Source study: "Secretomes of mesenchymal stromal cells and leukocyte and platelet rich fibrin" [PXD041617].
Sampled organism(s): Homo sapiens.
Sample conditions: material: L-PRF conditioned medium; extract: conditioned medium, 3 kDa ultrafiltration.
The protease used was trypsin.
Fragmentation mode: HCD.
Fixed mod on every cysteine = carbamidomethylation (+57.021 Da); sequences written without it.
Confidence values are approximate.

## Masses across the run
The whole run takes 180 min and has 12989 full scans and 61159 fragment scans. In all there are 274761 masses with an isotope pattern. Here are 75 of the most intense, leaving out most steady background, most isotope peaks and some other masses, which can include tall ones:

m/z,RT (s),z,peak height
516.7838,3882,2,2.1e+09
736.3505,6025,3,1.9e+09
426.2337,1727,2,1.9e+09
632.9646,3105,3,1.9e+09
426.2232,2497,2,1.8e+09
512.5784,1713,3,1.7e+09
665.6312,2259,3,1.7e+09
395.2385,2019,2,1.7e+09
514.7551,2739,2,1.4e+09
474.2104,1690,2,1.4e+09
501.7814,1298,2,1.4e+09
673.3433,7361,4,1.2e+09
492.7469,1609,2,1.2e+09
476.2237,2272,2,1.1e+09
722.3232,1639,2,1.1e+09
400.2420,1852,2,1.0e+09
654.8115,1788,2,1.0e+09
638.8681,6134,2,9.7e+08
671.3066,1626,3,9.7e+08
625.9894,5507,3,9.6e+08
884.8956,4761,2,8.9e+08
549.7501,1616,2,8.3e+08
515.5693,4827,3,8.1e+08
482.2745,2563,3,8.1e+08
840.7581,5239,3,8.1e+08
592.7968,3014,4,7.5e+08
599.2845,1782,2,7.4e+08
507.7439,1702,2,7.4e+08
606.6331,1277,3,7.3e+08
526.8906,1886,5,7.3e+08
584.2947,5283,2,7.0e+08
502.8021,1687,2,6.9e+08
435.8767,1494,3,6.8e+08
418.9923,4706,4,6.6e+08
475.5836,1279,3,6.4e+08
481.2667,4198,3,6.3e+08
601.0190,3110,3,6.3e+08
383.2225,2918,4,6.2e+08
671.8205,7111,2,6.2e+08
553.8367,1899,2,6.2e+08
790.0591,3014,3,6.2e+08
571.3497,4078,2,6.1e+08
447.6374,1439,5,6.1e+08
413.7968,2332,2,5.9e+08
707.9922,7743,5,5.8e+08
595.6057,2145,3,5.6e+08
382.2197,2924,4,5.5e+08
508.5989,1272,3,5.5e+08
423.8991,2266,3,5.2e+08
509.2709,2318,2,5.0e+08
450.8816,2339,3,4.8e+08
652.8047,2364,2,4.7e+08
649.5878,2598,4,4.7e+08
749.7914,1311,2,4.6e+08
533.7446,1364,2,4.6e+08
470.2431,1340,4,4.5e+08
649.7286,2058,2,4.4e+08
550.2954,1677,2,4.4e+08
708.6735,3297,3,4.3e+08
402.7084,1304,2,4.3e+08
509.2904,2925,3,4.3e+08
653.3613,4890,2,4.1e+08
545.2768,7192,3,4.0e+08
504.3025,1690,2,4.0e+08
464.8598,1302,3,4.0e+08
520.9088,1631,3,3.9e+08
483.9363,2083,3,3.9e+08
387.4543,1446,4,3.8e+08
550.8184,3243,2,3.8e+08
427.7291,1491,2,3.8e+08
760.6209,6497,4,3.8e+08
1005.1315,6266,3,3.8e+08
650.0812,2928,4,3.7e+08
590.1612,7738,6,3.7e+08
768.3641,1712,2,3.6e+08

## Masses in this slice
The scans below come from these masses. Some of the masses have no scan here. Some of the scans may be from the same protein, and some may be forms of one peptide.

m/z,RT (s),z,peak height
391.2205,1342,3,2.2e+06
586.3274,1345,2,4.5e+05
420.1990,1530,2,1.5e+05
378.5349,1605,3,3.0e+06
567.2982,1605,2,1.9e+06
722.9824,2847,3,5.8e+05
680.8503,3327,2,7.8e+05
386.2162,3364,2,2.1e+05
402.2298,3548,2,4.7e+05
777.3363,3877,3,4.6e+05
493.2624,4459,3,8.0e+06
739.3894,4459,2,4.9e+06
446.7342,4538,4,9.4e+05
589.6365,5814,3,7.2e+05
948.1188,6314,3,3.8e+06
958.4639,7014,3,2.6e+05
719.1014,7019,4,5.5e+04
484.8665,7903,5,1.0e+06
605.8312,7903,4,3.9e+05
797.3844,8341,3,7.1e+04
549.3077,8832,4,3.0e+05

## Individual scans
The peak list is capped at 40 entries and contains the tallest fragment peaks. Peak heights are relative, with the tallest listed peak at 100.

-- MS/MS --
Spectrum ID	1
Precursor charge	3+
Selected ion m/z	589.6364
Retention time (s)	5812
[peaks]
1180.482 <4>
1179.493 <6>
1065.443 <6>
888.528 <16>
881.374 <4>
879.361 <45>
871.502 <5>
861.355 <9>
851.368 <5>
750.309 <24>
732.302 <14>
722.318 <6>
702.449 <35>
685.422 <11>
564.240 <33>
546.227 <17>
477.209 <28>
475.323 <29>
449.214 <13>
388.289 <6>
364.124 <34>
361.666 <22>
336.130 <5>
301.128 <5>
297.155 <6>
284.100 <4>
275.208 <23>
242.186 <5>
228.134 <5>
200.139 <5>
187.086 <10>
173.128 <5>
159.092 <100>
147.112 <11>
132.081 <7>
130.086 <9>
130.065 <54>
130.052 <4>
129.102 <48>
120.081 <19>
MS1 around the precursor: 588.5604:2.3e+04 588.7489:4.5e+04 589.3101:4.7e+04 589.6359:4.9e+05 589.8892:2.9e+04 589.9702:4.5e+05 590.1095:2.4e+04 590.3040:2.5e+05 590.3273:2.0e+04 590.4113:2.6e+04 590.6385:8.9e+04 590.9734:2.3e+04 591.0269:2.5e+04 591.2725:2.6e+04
Best hit: (pyro)-QDHLSWEWNLSIKK
Probability: 99%
Also possible: n/a
Source protein: Rho GDP-dissociation inhibitor 2 (ARHGDIB, P52566)
Annotation: y1-H2O (129.102) | y1-NH3 (130.086) | y1 (147.112) | imm W (159.092) | NL-CO internal (200.139) | NL internal (228.134) | IK internal (242.186) | y2 (275.208) | WN internal (301.128) | a3 (336.130) | b3 (364.124) | y3 (388.289) | a4 (449.214) | y4 (475.323) | b4 (477.209) | b5-H2O (546.227) | b5 (564.240) | y6-NH3 (685.422) | y6 (702.449) | b6-H2O (732.302) | a7 (851.368) | b7-H2O (861.355) | y7-NH3 (871.502) | b7 (879.361) | y7 (888.528) | b8 (1065.443) | b9 (1179.493)

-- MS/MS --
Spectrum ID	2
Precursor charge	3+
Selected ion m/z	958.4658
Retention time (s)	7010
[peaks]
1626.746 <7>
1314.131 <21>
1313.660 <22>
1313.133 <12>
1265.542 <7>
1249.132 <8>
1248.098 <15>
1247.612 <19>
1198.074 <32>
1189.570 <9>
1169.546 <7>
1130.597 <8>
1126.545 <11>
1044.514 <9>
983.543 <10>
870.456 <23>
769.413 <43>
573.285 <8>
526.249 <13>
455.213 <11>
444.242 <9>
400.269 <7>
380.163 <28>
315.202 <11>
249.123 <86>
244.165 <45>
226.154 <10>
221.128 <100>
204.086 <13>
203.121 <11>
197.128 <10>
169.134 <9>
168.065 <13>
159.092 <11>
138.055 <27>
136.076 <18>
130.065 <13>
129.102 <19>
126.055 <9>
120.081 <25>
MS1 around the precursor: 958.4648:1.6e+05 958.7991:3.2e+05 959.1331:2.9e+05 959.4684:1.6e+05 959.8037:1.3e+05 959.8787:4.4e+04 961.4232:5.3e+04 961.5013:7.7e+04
Best hit: TFMVGSYGPRPEEYEFLTPVEEAPK
Probability: 99%
Also possible: n/a
Source protein: Rho GDP-dissociation inhibitor 2 (ARHGDIB, P52566)
Annotation: imm F (120.081) | y1-H2O (129.102) | imm Y (136.076) | PV-CO internal (169.134) | PV internal (197.128) | a2 (221.128) | y2-H2O (226.154) | y2 (244.165) | b2 (249.123) | y3 (315.202) | b3 (380.163) | y4 (444.242) | PVEE internal (455.213) | PVEEA internal (526.249) | y5 (573.285) | y7 (769.413) | y8 (870.456) | y9 (983.543) | y18^2 (1044.514) | y10 (1130.597) | y20^2 (1169.546) | y21-NH3^2 (1189.570) | y21^2 (1198.074) | y22^2 (1247.612) | y23^2 (1313.133)

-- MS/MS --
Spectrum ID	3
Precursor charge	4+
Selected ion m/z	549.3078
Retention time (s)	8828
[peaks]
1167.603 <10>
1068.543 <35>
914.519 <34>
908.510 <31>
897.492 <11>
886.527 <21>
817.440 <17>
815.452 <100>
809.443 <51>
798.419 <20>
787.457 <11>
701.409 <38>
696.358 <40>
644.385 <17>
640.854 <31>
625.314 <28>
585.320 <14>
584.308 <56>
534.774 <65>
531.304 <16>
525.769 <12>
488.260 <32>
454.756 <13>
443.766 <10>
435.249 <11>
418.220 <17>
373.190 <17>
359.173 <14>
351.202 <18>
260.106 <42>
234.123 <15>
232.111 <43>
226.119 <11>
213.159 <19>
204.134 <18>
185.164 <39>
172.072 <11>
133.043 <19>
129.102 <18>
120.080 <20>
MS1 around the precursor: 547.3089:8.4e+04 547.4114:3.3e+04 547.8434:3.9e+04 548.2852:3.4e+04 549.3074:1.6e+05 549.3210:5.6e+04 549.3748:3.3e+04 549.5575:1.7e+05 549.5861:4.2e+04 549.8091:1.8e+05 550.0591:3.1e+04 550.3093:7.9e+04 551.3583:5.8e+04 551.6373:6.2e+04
Best hit: NFRLLGNVLVCVLAHHFGK
Probability: 99%
Also possible: n/a
Source protein: Hemoglobin subunit beta (HBB, P68871) (or a close relative)
Annotation: imm F (120.080) | y1-H2O (129.102) | imm C(cam) (133.043) | GN internal (172.072) | VL-CO internal (185.164) | y2 (204.134) | VL internal (213.159) | VC-CO internal (232.111) | a2 (234.123) | VC internal (260.106) | y3 (351.202) | VCV internal (359.173) | LVC internal (373.190) | b3 (418.220) | y8^2 (454.756) | y4 (488.260) | b4 (531.304) | y9^2 (534.774) | y10^2 (584.308) | y5 (625.314) | y11^2 (640.854) | b5 (644.385) | y6 (696.358) | b6 (701.409) | a7 (787.457) | b7-NH3 (798.419) | y7 (809.443) | b7 (815.452) | a8 (886.527) | b8-NH3 (897.492) | y8 (908.510) | b8 (914.519) | y9 (1068.543) | y10 (1167.603)

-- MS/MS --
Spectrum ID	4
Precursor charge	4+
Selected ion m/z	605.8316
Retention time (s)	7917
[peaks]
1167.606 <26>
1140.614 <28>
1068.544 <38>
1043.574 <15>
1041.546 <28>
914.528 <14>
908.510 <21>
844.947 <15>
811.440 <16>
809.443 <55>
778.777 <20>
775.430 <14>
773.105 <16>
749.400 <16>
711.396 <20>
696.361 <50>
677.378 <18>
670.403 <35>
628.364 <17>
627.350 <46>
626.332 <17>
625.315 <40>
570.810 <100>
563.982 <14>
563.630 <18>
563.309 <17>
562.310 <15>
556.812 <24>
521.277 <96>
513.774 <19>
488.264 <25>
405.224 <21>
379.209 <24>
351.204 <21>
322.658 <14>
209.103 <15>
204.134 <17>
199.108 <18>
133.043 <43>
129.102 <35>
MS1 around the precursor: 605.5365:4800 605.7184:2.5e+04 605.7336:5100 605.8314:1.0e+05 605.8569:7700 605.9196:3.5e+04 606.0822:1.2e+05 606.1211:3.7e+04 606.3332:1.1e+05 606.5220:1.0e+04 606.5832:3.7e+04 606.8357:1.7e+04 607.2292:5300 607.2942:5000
Compared with scan 3, this peptide measures about 226.10 Da heavier. The peaks in common include scan 3's y3, y4, y5, y6, y7, y8, y9 and y10. Moved by the same mass: that scan's b7 to 1041.546 (b9 here), b8 to 1140.614 (b10 here).
Best hit: PENFRLLGNVLVCVLAHHFGK
Probability: 99%
Also possible: n/a
Source protein: Hemoglobin subunit beta (HBB, P68871) (or a close relative)
Annotation: y1-H2O (129.102) | imm C(cam) (133.043) | a2 (199.108) | y2 (204.134) | AH internal (209.103) | b5^2 (322.658) | y3 (351.204) | b6^2 (379.209) | y7^2 (405.224) | y4 (488.264) | b9^2 (521.277) | b10^2 (570.810) | y5 (625.315) | b11^2 (627.350) | y6 (696.361) | y7 (809.443) | y8 (908.510) | b9 (1041.546) | y9 (1068.544) | b10 (1140.614) | y10 (1167.606)

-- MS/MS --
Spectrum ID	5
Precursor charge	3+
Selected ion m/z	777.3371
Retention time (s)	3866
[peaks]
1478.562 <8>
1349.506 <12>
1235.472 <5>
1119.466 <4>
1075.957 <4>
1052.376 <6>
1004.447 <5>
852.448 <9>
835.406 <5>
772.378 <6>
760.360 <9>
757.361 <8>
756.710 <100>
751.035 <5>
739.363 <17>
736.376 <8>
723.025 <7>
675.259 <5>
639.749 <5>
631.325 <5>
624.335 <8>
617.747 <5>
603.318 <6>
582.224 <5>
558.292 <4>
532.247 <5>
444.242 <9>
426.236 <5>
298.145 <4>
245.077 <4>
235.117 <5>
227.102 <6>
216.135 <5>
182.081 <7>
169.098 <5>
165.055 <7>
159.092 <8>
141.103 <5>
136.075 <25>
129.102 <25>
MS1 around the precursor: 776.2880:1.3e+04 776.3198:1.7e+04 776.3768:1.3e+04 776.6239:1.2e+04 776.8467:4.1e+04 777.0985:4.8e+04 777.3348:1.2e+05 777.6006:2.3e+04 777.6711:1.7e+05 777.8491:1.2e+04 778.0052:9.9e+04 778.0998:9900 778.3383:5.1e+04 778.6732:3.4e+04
Best hit: APEPHVEEDDDDELDSKLNY
Probability: 99%
Also possible: n/a
Source protein: Rho GDP-dissociation inhibitor 2 (ARHGDIB, P52566)
Annotation: imm Y (136.075) | a2 (141.103) | b2 (169.098) | y1 (182.081) | b3 (298.145) | b5 (532.247) | b11^2 (617.747) | y5 (624.335) | b6 (631.325) | b12^2 (675.259) | y6 (739.363) | b7 (760.360) | y7-NH3 (835.406) | y7 (852.448) | b9 (1004.447) | b10 (1119.466) | b12 (1349.506) | b13 (1478.562)

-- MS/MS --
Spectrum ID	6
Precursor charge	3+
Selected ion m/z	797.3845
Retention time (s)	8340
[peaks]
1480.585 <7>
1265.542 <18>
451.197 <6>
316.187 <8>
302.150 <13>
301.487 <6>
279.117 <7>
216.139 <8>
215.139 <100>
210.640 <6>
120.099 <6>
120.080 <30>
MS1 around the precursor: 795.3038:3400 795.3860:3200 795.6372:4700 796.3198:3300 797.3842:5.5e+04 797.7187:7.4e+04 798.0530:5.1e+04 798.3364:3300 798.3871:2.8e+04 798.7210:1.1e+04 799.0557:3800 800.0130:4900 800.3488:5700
Best hit: ATFMVGSYGPRPEEYEFLTPV
Probability: 60%
Also possible: none of these (40%)
Source protein: Rho GDP-dissociation inhibitor 2 (ARHGDIB, P52566), if the peptide is right
Annotation: imm F (120.080) | y2 (215.139) | FM internal (279.117) | b3-H2O (302.150) | y3 (316.187) | b4 (451.197)

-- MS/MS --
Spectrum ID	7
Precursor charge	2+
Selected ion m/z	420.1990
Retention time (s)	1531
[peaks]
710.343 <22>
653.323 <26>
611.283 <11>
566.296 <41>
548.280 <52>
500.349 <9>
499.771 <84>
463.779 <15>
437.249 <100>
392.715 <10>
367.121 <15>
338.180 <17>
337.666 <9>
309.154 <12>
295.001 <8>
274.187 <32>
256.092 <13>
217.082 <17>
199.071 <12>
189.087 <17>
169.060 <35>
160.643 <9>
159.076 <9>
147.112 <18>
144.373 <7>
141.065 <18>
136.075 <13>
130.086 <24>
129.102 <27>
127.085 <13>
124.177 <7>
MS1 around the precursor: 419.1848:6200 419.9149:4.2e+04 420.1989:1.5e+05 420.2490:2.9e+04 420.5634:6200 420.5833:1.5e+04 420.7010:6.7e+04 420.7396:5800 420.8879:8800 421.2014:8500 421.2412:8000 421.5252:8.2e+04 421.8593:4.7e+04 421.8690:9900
Best hit: EGSEYRV
Probability: 99%
Also possible: n/a
Source protein: Rho GDP-dissociation inhibitor 2 (ARHGDIB, P52566)
Annotation: imm Y (136.075) | a2 (159.076) | b2-H2O (169.060) | SE-CO internal (189.087) | SE-H2O internal (199.071) | SE internal (217.082) | b3-H2O (256.092) | y2 (274.187) | y3 (437.249) | y4-H2O (548.280) | y4 (566.296) | y5 (653.323) | y6 (710.343)

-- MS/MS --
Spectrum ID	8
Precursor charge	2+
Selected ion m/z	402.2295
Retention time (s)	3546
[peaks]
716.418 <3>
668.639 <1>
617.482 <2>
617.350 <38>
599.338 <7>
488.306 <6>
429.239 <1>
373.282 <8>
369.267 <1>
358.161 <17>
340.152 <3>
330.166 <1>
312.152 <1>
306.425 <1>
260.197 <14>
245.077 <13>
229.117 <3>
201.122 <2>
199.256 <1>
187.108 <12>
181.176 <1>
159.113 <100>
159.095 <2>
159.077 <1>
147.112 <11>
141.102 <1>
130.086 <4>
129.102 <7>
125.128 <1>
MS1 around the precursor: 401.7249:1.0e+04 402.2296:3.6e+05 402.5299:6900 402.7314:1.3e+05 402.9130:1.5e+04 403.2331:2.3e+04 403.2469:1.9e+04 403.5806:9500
Best hit: SVEDILK
Probability: 98%
Also possible: n/a
Source protein: Phosphoglucomutase-1 (PGM1, P36871) (or a close relative)
Annotation: y1-H2O (129.102) | y1-NH3 (130.086) | y1 (147.112) | a2 (159.113) | b2 (187.108) | VE-CO internal (201.122) | VE internal (229.117) | ED internal (245.077) | y2 (260.197) | EDI-H2O internal (340.152) | EDI internal (358.161) | y3 (373.282) | y4 (488.306) | y5-H2O (599.338) | y5 (617.350) | y6 (716.418)

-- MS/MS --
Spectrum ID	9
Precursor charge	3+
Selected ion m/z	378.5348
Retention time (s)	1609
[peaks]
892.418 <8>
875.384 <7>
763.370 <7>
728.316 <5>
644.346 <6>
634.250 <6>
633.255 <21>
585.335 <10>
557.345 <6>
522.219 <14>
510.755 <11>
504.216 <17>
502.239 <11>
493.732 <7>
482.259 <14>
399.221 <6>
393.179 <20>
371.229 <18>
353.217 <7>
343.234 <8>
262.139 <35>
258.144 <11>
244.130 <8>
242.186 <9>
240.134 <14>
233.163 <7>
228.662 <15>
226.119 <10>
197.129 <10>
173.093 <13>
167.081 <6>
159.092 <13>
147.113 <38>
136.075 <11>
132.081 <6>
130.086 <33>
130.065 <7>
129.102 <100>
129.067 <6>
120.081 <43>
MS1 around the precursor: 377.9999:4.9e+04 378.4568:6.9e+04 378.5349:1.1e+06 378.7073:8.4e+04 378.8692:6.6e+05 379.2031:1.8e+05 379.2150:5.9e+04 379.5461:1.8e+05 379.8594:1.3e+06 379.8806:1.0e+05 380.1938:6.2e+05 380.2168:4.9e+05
Best hit: LKELQEMDK
Probability: 99%
Also possible: n/a
Source protein: Rho GDP-dissociation inhibitor 2 (ARHGDIB, P52566)
Annotation: y1-H2O (129.102) | y1-NH3 (130.086) | y1 (147.113) | KE-H2O internal (240.134) | b2 (242.186) | y2-H2O (244.130) | KE internal (258.144) | y2 (262.139) | a3 (343.234) | b3-H2O (353.217) | b3 (371.229) | y3 (393.179) | y8-NH3^2 (502.239) | y4-H2O (504.216) | y8^2 (510.755) | y4 (522.219) | y5-NH3 (633.255) | y6 (763.370) | y7-NH3 (875.384)

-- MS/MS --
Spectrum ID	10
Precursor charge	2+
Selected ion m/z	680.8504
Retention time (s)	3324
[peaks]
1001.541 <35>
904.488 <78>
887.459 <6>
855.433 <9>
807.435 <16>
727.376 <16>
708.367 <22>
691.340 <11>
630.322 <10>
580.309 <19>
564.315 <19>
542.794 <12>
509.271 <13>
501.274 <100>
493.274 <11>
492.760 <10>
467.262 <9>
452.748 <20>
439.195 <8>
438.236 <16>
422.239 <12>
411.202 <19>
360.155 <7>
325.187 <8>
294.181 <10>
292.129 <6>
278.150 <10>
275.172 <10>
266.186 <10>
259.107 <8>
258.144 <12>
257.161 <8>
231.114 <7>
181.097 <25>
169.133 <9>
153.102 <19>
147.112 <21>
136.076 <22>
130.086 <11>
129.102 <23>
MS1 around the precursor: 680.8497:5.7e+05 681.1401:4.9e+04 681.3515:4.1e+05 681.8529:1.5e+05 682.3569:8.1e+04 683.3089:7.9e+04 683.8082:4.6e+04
Best hit: (pyro)-EFTPPVQAAYQK
Probability: 70%
Also possible: none of these (30%)
Source protein: Hemoglobin subunit beta (HBB, P68871) (or a close relative), if the peptide is right
Annotation: y1-H2O (129.102) | y1-NH3 (130.086) | imm Y (136.076) | y1 (147.112) | a2 (231.114) | y2-H2O (257.161) | y2-NH3 (258.144) | b2 (259.107) | y2 (275.172) | YQ internal (292.129) | PPV internal (294.181) | PVQ internal (325.187) | b3 (360.155) | PPVQ internal (422.239) | y3 (438.236) | b4-H2O (439.195) | y8^2 (452.748) | PVQAA internal (467.262) | y9-NH3^2 (492.760) | PPVQA internal (493.274) | y9^2 (501.274) | y4 (509.271) | y10-H2O^2 (542.794) | PPVQAA internal (564.315) | y5 (580.309) | PVQAAY internal (630.322) | y6-NH3 (691.340) | y6 (708.367) | y7 (807.435) | y8-NH3 (887.459) | y8 (904.488) | y9 (1001.541)

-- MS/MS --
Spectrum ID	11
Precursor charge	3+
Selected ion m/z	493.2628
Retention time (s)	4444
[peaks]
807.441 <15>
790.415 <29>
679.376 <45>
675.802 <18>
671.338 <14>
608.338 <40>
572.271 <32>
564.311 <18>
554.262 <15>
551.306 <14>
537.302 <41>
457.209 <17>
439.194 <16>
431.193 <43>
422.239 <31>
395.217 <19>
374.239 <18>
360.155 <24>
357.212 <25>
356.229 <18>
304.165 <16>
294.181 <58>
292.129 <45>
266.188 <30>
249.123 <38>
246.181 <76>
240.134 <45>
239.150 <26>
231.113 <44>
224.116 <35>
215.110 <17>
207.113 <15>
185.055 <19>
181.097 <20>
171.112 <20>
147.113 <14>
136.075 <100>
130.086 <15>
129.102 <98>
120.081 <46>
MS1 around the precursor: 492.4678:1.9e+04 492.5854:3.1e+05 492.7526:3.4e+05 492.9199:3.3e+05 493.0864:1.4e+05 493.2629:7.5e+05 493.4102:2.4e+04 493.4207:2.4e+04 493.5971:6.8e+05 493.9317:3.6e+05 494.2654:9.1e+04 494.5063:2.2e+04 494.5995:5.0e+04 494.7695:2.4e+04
Best hit: EFTPPVQAAYQKV
Probability: 99%
Also possible: n/a
Source protein: Hemoglobin subunit beta (HBB, P68871) (or a close relative)
Annotation: imm F (120.081) | imm Y (136.075) | y2 (246.181) | a2 (249.123) | YQ internal (292.129) | PPV internal (294.181) | y3-H2O (356.229) | y3-NH3 (357.212) | b3-H2O (360.155) | y3 (374.239) | PPVQ internal (422.239) | b4-H2O (457.209) | y4 (537.302) | b5-H2O (554.262) | PPVQAA internal (564.311) | b5 (572.271) | y5 (608.338) | b6 (671.338) | y6 (679.376) | y7-NH3 (790.415) | y7 (807.441)

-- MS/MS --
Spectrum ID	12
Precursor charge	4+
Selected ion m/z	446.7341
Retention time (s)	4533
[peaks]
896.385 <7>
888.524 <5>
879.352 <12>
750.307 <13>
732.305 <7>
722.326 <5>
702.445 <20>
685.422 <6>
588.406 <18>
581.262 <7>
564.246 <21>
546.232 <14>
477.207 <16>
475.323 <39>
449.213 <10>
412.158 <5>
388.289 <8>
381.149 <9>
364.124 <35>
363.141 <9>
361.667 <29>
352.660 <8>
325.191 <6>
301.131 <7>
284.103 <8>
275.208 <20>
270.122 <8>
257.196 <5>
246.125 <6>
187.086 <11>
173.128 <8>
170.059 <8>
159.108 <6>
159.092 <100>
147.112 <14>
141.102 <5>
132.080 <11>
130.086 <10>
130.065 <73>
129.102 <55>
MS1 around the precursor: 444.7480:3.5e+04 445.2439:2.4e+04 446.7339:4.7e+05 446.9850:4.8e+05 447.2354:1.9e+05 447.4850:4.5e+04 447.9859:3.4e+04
Against scan 1, this peptide measures about 17.02 Da heavier. Shared peaks include that scan's y1, y2, y3, y4, y6 and y7. Shifted by that mass: that scan's b3 to 381.149, b5 to 581.262, b7 to 896.385.
Best hit: QDHLSWEWNLSIKK
Probability: 99%
Also possible: n/a
Source protein: Rho GDP-dissociation inhibitor 2 (ARHGDIB, P52566)
Annotation: y1-H2O (129.102) | y1-NH3 (130.086) | y1 (147.112) | imm W (159.092) | y2-H2O (257.196) | y2 (275.208) | WN internal (301.131) | b3-H2O (363.141) | b3-NH3 (364.124) | b3 (381.149) | y3 (388.289) | y4 (475.323) | b4-NH3 (477.207) | b5-NH3 (564.246) | b5 (581.262) | y5 (588.406) | y6-NH3 (685.422) | y6 (702.445) | b6-NH3 (750.307) | b7-NH3 (879.352) | y7 (888.524) | b7 (896.385)

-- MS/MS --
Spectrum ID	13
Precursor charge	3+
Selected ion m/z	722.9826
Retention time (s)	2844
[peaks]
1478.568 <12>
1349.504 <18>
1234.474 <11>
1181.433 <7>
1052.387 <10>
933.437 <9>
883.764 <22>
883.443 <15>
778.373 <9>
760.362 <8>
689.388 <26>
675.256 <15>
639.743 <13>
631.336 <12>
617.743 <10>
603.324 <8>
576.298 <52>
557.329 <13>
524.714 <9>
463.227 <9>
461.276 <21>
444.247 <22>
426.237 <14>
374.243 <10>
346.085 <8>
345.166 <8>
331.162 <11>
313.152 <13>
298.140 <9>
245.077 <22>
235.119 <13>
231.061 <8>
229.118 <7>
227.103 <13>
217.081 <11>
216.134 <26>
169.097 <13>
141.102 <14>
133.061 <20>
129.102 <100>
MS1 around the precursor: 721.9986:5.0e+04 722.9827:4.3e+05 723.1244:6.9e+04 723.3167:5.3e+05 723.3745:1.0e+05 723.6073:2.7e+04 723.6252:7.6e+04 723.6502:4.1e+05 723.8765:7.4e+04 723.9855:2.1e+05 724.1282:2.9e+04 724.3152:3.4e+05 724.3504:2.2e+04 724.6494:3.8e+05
Against scan 5, the neutral mass is about 163.06 Da lighter. Recurring here: that scan's b2, b3, b7, b11^2, b12, b12^2 and b13. Moved by the same mass: scan 5's y5 to 461.276 (y4 here), y6 to 576.298 (y5 here), y7 to 689.388 (y6 here).
Best hit: APEPHVEEDDDDELDSKLN
Probability: 99%
Also possible: n/a
Source protein: Rho GDP-dissociation inhibitor 2 (ARHGDIB, P52566)
Annotation: y1 (133.061) | a2 (141.102) | b2 (169.097) | SK internal (216.134) | ED-CO internal (217.081) | PE internal (227.103) | y2-NH3 (229.118) | DD internal (231.061) | PH internal (235.119) | ED internal (245.077) | b3 (298.140) | DSK-H2O internal (313.152) | DSK internal (331.162) | DDD internal (346.085) | y3 (374.243) | y4-NH3 (444.247) | y4 (461.276) | EPHV internal (463.227) | y5 (576.298) | b11^2 (617.743) | b12^2 (675.256) | y6 (689.388) | b7 (760.362) | y8 (933.437) | b11 (1234.474) | b12 (1349.504) | b13 (1478.568)

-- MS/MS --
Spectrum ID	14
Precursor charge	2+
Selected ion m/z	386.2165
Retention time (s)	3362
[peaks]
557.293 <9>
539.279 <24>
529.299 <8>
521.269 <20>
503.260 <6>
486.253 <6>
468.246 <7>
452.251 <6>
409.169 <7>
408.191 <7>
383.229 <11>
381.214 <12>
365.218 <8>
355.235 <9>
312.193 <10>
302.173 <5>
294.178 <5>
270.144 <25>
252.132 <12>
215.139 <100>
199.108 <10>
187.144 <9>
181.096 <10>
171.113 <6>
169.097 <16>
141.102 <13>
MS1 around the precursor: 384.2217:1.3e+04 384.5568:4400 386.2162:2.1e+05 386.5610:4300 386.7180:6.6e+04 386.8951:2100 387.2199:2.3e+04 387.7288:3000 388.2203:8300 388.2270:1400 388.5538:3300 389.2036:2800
Best hit: TLLGDGPV
Probability: 25%
Also possible: none of these (75%)
Source protein: Rho GDP-dissociation inhibitor 2 (ARHGDIB, P52566), if the peptide is right
Annotation: a2 (187.144) | b2 (215.139) | a6 (529.299) | b6-H2O (539.279) | b6 (557.293)

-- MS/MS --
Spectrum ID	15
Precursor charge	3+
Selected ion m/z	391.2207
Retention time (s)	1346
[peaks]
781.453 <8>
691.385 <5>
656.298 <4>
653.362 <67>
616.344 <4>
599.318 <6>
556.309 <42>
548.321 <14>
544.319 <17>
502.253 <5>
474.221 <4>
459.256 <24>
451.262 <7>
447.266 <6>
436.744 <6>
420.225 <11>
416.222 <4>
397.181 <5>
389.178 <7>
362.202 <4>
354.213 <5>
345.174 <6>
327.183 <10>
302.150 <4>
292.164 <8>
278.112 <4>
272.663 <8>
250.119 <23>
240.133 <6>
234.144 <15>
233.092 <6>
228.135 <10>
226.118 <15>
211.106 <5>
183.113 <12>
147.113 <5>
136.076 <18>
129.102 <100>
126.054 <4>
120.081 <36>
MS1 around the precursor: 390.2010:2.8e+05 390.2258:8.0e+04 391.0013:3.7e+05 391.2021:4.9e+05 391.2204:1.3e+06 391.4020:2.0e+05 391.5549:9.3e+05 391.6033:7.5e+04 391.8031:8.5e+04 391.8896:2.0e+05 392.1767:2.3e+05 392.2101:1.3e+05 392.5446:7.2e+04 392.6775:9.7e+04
Best hit: LNYKPPPQKS
Probability: 99%
Also possible: n/a
Source protein: Rho GDP-dissociation inhibitor 2 (ARHGDIB, P52566)
Annotation: imm Y (136.076) | b2-NH3 (211.106) | b2 (228.135) | y2 (234.144) | PPP internal (292.164) | y6^2 (327.183) | y3-NH3 (345.174) | PQK internal (354.213) | y3 (362.202) | PPPQ internal (420.225) | PPQK internal (451.262) | y4 (459.256) | PPPQK internal (548.321) | y5 (556.309) | b5-NH3 (599.318) | b5 (616.344) | y6 (653.362) | y7 (781.453)

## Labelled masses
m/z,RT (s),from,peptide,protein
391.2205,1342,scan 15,LNYKPPPQKS,ARHGDIB
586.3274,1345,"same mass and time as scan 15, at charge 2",LNYKPPPQKS,ARHGDIB
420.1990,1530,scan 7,EGSEYRV,ARHGDIB
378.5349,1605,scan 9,LKELQEMDK,ARHGDIB
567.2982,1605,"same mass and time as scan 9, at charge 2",LKELQEMDK,ARHGDIB
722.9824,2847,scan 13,APEPHVEEDDDDELDSKLN,ARHGDIB
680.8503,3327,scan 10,(pyro)-EFTPPVQAAYQK (uncertain),"HBB (or a close relative), if the peptide is right"
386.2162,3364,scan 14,TLLGDGPV (only a guess),"ARHGDIB, if the peptide is right"
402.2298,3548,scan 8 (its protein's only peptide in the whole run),SVEDILK,PGM1 (or a close relative) (rests on one peptide)
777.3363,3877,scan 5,APEPHVEEDDDDELDSKLNY,ARHGDIB
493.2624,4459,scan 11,EFTPPVQAAYQKV,HBB (or a close relative)
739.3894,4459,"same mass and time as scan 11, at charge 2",EFTPPVQAAYQKV,HBB (or a close relative)
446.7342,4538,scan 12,QDHLSWEWNLSIKK,ARHGDIB
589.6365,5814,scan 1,(pyro)-QDHLSWEWNLSIKK,ARHGDIB
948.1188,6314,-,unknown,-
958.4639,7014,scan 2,TFMVGSYGPRPEEYEFLTPVEEAPK,ARHGDIB
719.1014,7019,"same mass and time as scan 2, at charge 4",TFMVGSYGPRPEEYEFLTPVEEAPK,ARHGDIB
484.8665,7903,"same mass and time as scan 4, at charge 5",PENFRLLGNVLVCVLAHHFGK,HBB (or a close relative)
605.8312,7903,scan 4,PENFRLLGNVLVCVLAHHFGK,HBB (or a close relative)
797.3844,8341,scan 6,ATFMVGSYGPRPEEYEFLTPV (uncertain),"ARHGDIB, if the peptide is right"
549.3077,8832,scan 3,NFRLLGNVLVCVLAHHFGK,HBB (or a close relative)

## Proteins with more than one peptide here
- Scans 1, 2, 5, 7, 9, 12, 13 and 15: 7 peptides of Rho GDP-dissociation inhibitor 2 (ARHGDIB, P52566). These scans cover residues 5-40, 103-109, 140-164 and 184-197 of its 201 residues. Scans 6 and 14 may belong here too.
- Scans 3, 4 and 11: 3 peptides of Hemoglobin subunit beta (HBB, P68871). These scans cover residues 101-134 of its 147 residues. Scan 10 may belong here too.